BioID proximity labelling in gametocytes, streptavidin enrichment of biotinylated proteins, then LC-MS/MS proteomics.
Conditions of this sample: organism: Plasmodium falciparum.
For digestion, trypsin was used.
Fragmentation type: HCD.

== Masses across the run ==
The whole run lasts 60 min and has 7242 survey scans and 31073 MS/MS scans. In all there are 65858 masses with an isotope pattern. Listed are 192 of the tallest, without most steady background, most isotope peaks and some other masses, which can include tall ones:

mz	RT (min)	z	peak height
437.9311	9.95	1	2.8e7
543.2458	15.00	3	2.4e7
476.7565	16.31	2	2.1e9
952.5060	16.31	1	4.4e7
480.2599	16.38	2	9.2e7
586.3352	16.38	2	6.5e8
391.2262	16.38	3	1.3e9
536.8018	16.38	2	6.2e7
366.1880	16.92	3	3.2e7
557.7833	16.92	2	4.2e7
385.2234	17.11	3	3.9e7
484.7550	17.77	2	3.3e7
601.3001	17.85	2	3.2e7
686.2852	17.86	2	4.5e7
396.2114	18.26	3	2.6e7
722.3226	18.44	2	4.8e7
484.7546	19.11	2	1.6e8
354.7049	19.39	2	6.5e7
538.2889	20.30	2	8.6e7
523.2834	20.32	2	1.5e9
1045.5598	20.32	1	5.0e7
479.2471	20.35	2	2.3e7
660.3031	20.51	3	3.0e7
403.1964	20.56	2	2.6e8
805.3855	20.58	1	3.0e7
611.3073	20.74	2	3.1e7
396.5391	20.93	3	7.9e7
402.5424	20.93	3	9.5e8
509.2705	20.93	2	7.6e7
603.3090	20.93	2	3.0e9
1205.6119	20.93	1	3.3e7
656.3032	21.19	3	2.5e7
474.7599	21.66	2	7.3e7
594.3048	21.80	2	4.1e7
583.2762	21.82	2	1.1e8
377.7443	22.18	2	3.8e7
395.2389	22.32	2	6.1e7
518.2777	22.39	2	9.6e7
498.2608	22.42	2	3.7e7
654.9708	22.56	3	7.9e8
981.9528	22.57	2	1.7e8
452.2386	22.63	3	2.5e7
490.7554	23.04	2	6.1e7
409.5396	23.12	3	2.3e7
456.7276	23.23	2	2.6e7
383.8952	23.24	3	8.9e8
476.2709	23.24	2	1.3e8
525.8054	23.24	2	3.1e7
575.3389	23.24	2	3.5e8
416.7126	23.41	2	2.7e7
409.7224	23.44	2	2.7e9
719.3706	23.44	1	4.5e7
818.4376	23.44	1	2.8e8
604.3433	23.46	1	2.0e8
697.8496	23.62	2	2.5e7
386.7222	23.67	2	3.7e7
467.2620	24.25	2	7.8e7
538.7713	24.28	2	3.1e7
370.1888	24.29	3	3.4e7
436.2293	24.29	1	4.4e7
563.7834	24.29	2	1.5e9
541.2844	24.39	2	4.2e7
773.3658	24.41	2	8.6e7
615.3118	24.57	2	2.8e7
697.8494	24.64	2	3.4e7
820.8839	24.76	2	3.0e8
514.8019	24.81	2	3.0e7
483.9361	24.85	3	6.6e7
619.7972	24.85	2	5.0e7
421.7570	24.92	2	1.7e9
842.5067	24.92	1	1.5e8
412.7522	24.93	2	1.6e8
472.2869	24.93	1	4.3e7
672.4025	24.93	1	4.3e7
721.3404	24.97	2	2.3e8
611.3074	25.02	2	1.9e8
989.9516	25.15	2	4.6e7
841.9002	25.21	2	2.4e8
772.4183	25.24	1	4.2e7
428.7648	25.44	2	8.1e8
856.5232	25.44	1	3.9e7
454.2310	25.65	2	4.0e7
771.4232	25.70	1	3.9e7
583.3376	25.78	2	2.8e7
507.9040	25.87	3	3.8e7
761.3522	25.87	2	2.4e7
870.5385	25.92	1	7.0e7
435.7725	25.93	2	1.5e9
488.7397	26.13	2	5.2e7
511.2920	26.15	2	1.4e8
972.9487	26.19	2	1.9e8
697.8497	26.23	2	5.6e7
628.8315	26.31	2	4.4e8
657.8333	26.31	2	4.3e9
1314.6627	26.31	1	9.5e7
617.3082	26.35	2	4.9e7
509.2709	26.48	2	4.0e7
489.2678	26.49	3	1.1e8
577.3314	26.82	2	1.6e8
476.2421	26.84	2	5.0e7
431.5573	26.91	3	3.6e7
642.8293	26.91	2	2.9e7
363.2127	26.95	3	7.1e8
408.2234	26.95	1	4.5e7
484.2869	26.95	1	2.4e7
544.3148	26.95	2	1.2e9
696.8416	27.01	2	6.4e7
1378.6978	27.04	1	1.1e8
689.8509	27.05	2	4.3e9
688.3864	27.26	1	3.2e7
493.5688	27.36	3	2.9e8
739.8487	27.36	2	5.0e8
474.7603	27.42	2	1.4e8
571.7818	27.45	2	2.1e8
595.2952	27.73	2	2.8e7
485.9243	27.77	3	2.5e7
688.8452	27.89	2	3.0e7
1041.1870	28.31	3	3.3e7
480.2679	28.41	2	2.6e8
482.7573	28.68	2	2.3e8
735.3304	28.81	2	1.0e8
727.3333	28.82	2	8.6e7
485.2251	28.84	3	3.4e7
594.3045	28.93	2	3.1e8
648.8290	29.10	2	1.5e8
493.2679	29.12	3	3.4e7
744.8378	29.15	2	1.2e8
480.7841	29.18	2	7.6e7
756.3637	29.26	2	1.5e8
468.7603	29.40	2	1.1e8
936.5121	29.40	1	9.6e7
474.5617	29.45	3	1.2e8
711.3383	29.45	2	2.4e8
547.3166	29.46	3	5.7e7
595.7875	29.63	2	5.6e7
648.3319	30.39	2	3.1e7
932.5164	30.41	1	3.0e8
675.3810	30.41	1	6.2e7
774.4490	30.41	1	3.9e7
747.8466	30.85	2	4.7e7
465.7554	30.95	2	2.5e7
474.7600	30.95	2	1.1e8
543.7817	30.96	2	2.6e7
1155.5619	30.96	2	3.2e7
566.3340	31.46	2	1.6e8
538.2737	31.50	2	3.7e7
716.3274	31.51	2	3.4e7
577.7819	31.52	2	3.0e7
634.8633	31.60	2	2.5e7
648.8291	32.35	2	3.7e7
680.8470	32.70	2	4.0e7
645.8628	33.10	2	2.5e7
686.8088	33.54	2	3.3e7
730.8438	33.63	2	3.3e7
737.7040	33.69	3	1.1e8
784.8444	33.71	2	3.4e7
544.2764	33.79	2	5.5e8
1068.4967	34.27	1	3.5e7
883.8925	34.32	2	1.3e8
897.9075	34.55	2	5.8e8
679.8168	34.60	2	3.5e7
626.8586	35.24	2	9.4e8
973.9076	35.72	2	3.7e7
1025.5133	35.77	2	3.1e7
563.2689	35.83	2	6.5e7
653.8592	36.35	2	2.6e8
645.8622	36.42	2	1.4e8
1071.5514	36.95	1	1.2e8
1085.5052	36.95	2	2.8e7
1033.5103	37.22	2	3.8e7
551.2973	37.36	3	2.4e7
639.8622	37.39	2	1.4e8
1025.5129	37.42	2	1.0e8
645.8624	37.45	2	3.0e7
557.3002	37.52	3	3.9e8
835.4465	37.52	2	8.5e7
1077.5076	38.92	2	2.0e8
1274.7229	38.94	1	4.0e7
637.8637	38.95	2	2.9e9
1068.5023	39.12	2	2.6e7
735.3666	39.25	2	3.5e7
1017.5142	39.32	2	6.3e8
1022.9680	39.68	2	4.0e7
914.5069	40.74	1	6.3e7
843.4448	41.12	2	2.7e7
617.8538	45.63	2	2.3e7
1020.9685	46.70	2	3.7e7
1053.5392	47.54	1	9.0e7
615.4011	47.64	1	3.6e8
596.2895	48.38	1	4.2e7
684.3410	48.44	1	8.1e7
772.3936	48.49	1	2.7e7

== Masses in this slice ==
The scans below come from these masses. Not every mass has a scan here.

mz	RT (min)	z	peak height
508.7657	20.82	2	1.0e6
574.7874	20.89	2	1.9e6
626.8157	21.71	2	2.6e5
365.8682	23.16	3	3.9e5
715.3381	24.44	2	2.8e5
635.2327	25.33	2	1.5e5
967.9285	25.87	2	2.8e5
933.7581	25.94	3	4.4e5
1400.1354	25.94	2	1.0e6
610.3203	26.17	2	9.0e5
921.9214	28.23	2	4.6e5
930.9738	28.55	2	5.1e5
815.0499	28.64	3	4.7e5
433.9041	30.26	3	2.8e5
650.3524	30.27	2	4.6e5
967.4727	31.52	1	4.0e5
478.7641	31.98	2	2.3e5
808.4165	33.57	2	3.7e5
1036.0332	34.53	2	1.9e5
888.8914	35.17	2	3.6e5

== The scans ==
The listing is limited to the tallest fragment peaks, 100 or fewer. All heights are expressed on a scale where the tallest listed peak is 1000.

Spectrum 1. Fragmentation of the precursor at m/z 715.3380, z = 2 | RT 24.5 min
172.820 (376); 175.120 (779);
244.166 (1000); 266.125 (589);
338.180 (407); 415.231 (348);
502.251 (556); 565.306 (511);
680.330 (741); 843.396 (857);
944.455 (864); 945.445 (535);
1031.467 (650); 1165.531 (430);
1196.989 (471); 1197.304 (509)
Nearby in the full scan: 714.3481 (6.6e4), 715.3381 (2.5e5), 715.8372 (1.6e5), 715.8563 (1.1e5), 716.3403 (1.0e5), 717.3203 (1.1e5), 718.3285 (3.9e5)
Ion assignments:
mz,ion
175.12,y_1 +R
338.18,y_2 +Y
565.31,y_4 +NI
680.33,y_5 +D
843.40,y_6 +Y
944.46,y_7 +T
1031.47,y_8 +S
945.45,y_7 isotope
Possible sequences: {"GINNSTYDNIYR": "confident"}

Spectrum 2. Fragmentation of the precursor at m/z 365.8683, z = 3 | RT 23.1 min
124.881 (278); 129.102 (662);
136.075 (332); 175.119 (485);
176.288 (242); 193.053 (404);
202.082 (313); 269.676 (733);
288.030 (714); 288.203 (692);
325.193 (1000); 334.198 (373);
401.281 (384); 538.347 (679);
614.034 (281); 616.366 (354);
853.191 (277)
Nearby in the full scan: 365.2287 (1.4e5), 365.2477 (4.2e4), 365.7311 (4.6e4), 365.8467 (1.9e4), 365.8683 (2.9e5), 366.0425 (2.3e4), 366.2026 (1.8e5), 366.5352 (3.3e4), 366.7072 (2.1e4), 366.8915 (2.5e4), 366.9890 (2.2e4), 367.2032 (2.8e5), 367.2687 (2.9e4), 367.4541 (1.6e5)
Ion assignments:
mz,ion
175.12,y_1 +R
288.20,y_2 +I
538.35,y_4 +HI
269.68,y_4++
334.20,y_5++ +E
202.08,b_2 +NS
325.19,y_5-H2O++
Possible sequences: {"NSNLEHIIR": "confident"}

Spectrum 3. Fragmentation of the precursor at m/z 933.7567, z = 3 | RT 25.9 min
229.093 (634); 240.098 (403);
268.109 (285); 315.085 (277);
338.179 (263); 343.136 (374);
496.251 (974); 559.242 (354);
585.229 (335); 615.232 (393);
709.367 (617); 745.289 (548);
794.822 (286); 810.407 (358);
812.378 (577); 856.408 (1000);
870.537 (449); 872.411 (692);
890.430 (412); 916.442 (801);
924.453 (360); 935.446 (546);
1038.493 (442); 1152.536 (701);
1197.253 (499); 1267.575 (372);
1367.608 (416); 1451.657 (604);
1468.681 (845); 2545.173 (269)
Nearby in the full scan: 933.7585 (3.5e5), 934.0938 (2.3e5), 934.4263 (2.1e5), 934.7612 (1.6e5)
Ion assignments:
mz,ion
338.18,y_2 +YR
496.25,y_4 +SA
709.37,y_6 +NV
810.41,y_7 +T
924.45,y_8 +N
1038.49,y_9 +N
1152.54,y_10 +N
1367.61,y_12 +TN
1468.68,y_13 +T
1451.66,y_13-NH3
240.10,b_2-H2O
745.29,b_6-H2O
229.09,int. NN
343.14,int. NNN
Possible sequences: {"EQNNNYLNNNITTNNNNTNVSAYR": "fairly confident"}

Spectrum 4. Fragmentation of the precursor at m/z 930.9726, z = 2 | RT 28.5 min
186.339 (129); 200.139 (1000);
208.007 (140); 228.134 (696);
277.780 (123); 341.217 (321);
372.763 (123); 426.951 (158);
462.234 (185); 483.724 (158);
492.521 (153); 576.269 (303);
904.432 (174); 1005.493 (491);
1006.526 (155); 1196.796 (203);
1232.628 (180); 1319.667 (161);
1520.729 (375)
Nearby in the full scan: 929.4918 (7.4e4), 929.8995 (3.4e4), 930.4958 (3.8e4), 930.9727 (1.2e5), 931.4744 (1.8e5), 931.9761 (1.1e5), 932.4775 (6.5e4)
Ion assignments:
mz,ion
462.23,y_4
576.27,y_5 +N
904.43,y_8 +TNL
1005.49,y_9 +T
1232.63,y_11 +NI
1319.67,y_12 +S
1520.73,y_14 +NS
228.13,b_2 +NL
341.22,b_3 +I
200.14,a_2
Possible sequences: {"NLINSSNITTNLNNNSK": "confident"}

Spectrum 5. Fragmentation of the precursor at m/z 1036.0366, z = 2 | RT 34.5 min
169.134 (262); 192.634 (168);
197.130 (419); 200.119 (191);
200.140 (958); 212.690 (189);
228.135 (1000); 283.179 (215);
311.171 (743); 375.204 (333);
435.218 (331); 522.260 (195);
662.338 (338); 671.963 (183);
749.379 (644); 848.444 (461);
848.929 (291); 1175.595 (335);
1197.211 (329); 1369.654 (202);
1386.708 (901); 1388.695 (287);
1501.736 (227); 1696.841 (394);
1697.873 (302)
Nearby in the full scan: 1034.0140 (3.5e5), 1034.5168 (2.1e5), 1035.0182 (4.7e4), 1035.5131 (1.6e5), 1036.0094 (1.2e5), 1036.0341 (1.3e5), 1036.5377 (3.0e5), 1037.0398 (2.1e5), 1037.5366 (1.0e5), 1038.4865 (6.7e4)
Ion assignments:
mz,ion
435.22,y_4
662.34,y_6 +NI
749.38,y_7 +S
848.44,y_8 +V
1175.60,y_11 +NNV
1386.71,y_13 +PN
1696.84,y_16 +PVN
848.93,y_16++
228.14,b_2 +NI
375.20,b_3 +F
522.26,y_10-H2O++
1369.65,y_13-NH3
200.14,a_2
169.13,int. PV-CO
197.13,int. PV
311.17,int. PVN
Possible sequences: {"NIFPVNPNNNVVSNINSSK": "fairly confident"}

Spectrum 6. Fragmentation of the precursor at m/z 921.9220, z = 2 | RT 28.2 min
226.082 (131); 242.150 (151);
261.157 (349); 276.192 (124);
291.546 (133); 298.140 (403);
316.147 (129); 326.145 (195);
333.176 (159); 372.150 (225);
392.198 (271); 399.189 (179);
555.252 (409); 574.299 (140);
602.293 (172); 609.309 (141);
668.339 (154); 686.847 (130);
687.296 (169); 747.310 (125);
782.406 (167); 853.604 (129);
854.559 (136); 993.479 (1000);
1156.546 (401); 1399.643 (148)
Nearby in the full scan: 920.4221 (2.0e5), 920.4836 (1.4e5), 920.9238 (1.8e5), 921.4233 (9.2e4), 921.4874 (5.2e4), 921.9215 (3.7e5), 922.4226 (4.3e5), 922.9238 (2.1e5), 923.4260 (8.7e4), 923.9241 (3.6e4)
Ion assignments:
mz,ion
261.16,y_2 +NK
392.20,y_3 +M
555.25,y_4 +Y
668.34,y_5 +L
782.41,y_6 +N
993.48,y_8 +PN
1156.55,y_9 +Y
1399.64,y_11 +NE
316.15,b_3 +DSI
687.30,b_6 +QNE
298.14,b_3-H2O
242.15,int. IQ
326.15,int. PNN
372.15,int. QNE
602.29,int. PNNLY
Possible sequences: {"DSIQNEYPNNLYMNK": "confident"}

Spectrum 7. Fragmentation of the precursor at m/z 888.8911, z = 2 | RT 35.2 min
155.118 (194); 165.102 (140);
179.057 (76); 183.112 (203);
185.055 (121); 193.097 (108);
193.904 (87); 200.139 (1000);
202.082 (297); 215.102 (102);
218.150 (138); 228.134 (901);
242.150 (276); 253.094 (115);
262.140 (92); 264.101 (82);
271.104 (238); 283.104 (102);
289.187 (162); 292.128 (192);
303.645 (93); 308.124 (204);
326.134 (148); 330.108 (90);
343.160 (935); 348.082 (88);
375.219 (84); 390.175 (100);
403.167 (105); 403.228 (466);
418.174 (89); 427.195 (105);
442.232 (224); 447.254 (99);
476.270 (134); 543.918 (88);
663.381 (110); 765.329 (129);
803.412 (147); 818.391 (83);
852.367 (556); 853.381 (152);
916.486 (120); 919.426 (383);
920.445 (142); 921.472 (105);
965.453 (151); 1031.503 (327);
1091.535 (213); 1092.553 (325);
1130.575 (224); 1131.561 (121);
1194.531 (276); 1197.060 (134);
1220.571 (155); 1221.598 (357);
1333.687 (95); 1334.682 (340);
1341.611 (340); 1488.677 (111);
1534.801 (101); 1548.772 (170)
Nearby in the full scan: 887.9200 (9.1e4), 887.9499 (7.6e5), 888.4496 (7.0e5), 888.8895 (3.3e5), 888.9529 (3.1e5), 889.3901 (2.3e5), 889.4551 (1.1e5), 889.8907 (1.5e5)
Ion assignments:
mz,ion
262.14,y_2 +DK
375.22,y_3 +L
476.27,y_4 +T
765.33,y_6 +C(+57.02)E
852.37,y_7 +S
965.45,y_8 +I
1194.53,y_10 +DN
1341.61,y_11 +F
1488.68,y_12 +F
202.08,b_2 +NS
185.06,b_2-NH3
271.10,b_3-H2O
418.17,b_4-H2O
343.16,int. DNI
853.38,y_7 isotope
Possible sequences: {"NSSFFDNISC(+57.02)ETLDK": "confident"}

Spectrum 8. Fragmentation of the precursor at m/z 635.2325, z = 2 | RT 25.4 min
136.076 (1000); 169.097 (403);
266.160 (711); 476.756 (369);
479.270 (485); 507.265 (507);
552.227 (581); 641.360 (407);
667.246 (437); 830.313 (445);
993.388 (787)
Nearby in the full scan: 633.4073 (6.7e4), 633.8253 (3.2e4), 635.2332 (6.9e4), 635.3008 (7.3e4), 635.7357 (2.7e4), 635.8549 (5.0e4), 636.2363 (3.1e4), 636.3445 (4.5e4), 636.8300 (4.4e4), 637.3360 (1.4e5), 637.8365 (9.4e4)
Ion assignments:
mz,ion
552.23,y_4
667.25,y_5 +D
830.31,y_6 +Y
993.39,y_7 +Y
136.08,Imm-Y
Possible sequences: {"EM(+15.99)YYDDMMR": "confident"}

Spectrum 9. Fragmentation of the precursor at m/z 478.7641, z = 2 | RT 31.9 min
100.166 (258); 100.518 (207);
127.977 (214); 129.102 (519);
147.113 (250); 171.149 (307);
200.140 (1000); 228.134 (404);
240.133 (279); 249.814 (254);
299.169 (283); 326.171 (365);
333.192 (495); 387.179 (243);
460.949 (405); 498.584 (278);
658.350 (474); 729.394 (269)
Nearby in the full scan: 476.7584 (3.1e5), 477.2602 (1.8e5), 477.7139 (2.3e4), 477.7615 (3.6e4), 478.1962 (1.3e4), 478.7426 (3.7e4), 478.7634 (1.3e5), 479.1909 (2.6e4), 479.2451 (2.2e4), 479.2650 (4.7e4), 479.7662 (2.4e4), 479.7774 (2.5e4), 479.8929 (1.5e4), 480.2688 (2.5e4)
Ion assignments:
mz,ion
147.11,y_1 +K
333.19,y_2 +W
658.35,y_5 +PID
729.39,y_6 +A
228.13,b_2 +NL
299.17,b_3 +A
129.10,y_1-H2O
200.14,a_2
326.17,int. PID
Possible sequences: {"NLAPIDWK": "confident"}

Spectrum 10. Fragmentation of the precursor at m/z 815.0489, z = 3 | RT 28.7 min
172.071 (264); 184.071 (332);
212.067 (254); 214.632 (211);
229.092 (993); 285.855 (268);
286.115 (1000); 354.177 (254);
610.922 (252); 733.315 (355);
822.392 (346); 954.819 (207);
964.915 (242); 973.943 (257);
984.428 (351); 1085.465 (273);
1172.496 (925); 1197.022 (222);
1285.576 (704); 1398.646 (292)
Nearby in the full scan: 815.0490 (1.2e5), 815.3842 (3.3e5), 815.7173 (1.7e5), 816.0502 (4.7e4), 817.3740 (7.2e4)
Ion assignments:
mz,ion
733.32,y_6
984.43,y_8 +NH
1085.47,y_9 +T
1172.50,y_10 +S
1285.58,y_11 +I
1398.65,y_12 +I
822.39,y_15++ +SGT
229.09,b_2 +NN
286.12,b_3 +G
964.92,y_18-NH3++
212.07,b_2-NH3
172.07,int. NG
Possible sequences: {"NNGLVGNMSGTIISTNHSNNNER": "fairly confident"}

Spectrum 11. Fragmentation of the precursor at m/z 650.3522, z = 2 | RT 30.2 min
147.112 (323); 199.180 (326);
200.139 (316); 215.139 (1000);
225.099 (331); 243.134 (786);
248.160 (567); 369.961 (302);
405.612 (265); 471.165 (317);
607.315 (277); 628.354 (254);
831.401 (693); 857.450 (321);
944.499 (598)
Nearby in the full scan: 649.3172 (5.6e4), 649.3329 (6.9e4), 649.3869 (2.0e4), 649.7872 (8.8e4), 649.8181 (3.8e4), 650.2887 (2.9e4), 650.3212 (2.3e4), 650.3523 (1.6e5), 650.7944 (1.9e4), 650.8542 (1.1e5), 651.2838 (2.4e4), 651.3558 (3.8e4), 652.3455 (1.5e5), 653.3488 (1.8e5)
Ion assignments:
mz,ion
147.11,y_1 +K
248.16,y_2 +T
607.32,y_5 +DMI
831.40,y_7 +SH
243.13,b_2 +EL
215.14,a_2
225.10,int. SH
471.17,int. SHDM
Possible sequences: {"ELLLSHDMITK": "confident"}

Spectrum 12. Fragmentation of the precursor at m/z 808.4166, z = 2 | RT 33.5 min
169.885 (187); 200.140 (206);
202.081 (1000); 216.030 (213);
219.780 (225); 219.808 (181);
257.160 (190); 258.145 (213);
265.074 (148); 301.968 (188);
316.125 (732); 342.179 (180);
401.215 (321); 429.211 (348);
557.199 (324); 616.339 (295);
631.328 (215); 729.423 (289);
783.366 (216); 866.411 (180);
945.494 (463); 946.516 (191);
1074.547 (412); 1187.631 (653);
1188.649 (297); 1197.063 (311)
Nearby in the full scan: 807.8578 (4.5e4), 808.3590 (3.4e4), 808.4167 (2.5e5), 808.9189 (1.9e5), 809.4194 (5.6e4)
Ion assignments:
mz,ion
616.34,y_5
729.42,y_6 +I
945.49,y_8 +SE
1074.55,y_9 +E
1187.63,y_10 +L
202.08,b_2 +SN
316.13,b_3 +N
429.21,b_4 +I
257.16,y_2-H2O
258.15,y_2-NH3
401.22,a_4
342.18,int. NNI
1188.65,y_10 isotope
Possible sequences: {"SNNILESEINNIQK": "confident"}

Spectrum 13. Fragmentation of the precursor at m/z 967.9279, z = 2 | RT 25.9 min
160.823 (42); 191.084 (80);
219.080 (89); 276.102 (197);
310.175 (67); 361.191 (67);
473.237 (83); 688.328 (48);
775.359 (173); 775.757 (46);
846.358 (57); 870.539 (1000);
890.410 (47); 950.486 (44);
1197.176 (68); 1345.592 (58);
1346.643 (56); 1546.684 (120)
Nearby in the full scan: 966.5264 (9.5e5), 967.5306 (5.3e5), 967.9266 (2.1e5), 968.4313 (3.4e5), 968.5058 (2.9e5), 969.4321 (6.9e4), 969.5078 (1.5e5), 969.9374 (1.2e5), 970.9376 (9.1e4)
Ion assignments:
mz,ion
310.18,y_2 +YK
473.24,y_3 +Y
688.33,y_5 +SQ
775.36,y_6 +S
1345.59,y_11
1546.68,y_13 +SN
219.08,b_2 +SM
276.10,b_3 +G
191.08,a_2
Possible sequences: {"SMGLSNNDNNISSQYYK": "confident"}

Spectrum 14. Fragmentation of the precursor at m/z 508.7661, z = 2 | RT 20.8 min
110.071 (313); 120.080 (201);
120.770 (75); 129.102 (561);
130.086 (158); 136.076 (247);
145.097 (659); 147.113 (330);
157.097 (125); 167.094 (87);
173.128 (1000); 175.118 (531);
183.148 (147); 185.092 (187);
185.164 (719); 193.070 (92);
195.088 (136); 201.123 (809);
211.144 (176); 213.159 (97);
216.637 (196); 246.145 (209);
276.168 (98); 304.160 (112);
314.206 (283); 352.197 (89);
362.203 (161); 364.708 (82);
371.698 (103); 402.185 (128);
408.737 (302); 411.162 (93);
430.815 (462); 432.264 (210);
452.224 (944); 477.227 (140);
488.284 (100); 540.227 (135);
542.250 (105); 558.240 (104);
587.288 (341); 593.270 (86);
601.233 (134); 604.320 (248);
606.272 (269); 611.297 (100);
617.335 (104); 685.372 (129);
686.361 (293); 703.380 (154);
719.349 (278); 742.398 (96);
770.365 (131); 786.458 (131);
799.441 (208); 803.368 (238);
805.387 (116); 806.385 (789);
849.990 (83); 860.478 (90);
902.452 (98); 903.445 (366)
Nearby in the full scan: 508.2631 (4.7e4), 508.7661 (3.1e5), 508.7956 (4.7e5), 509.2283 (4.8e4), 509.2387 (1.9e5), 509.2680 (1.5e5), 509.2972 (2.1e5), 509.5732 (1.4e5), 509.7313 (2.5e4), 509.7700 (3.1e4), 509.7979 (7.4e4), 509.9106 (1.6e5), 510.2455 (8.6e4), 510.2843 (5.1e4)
Ion assignments:
mz,ion
147.11,y_1 +K
362.20,y_3 +SQ
477.23,y_4 +D
606.27,y_5 +E
719.35,y_6 +I
806.39,y_7 +S
903.45,y_8 +P
452.22,y_8++
211.14,b_2 +IP
129.10,y_1-H2O
130.09,y_1-NH3
183.15,a_2
542.25,int. PSIED
Possible sequences: {"IPSIEDSQK": "confident"}

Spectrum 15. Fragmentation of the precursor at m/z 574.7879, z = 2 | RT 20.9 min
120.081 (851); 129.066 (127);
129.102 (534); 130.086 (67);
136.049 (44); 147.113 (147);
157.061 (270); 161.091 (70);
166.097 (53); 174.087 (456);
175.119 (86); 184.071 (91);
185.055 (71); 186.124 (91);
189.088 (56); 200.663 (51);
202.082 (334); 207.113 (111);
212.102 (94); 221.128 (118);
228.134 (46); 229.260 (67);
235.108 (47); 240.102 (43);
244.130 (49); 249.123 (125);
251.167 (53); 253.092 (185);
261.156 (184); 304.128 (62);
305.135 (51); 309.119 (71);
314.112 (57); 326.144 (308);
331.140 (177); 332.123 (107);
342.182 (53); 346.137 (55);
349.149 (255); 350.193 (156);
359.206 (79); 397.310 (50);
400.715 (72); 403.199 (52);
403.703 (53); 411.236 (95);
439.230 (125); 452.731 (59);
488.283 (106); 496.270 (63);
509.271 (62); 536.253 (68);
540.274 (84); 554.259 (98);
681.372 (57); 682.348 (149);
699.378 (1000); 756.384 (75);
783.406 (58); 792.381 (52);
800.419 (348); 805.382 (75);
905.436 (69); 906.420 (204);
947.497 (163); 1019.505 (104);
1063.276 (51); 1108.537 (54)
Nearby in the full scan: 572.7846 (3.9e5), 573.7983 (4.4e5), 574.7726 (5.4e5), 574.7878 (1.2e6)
Ion assignments:
mz,ion
147.11,y_1 +K
261.16,y_2 +N
488.28,y_4 +NL
699.38,y_6 +PN
350.19,y_6++
800.42,y_7 +T
400.72,y_7++
947.50,y_8 +F
202.08,b_2 +NS
349.15,b_3 +F
129.10,y_1-H2O
130.09,y_1-NH3
244.13,y_2-NH3
682.35,y_6-NH3
783.41,y_7-NH3
184.07,b_2-H2O
185.06,b_2-NH3
331.14,b_3-H2O
332.12,b_3-NH3
174.09,a_2
207.11,int. SF-CO
212.10,int. PN
221.13,int. FT-CO
228.13,int. NL
235.11,int. SF
249.12,int. FT
326.14,int. PNN
342.18,int. NNL
439.23,int. PNNL
120.08,Imm-F
Possible sequences: {"NSFTPNNLNK": "confident"}

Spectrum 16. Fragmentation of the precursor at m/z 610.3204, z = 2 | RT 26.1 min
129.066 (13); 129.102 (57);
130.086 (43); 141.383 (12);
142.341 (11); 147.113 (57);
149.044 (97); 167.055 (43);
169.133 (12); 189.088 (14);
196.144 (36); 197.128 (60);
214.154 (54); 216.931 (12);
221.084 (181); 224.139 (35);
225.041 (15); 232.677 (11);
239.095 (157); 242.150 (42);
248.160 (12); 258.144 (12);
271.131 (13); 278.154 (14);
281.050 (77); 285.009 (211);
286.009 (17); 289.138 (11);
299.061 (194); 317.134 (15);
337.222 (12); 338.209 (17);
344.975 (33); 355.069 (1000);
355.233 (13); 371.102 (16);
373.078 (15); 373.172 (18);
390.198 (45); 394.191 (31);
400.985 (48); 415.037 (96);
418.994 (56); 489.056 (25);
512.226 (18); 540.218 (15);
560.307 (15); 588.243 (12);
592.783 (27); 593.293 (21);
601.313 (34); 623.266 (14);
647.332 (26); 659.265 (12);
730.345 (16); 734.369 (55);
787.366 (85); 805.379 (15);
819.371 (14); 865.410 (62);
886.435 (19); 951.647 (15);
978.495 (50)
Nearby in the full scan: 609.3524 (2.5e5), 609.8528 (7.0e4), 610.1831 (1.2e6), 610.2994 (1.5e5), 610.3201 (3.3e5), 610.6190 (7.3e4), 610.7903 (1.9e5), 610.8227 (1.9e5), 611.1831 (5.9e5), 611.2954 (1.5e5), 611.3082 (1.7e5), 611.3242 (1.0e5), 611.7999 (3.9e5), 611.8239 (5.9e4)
Ion assignments:
mz,ion
147.11,y_1 +K
390.20,y_3 +NE
560.31,y_5 +GI
647.33,y_6 +S
734.37,y_7 +S
865.41,y_8 +M
978.50,y_9 +I
242.15,b_2 +QL
355.23,b_3 +I
129.10,y_1-H2O
130.09,y_1-NH3
258.14,y_2-H2O
373.17,y_3-NH3
224.14,b_2-H2O
337.22,b_3-H2O
338.21,b_3-NH3
214.15,a_2
601.31,prec-H2O++
Possible sequences: {"QLIMSSGINEK": "confident"}

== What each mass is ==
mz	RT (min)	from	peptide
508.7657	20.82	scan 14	IPSIEDSQK
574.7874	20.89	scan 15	NSFTPNNLNK
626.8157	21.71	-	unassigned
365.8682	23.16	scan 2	NSNLEHIIR
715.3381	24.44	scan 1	GINNSTYDNIYR
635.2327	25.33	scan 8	EM(+15.99)YYDDMMR
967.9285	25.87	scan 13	SMGLSNNDNNISSQYYK
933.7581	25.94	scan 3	EQNNNYLNNNITTNNNNTNVSAYR
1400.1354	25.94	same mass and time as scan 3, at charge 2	EQNNNYLNNNITTNNNNTNVSAYR
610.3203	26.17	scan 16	QLIMSSGINEK
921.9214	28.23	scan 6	DSIQNEYPNNLYMNK
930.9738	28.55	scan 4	NLINSSNITTNLNNNSK
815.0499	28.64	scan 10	NNGLVGNMSGTIISTNHSNNNER
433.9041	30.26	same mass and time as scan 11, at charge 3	ELLLSHDMITK
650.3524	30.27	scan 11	ELLLSHDMITK
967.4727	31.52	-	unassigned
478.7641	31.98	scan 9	NLAPIDWK
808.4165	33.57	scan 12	SNNILESEINNIQK
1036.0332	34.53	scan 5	NIFPVNPNNNVVSNINSSK
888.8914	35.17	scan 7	NSSFFDNISC(+57.02)ETLDK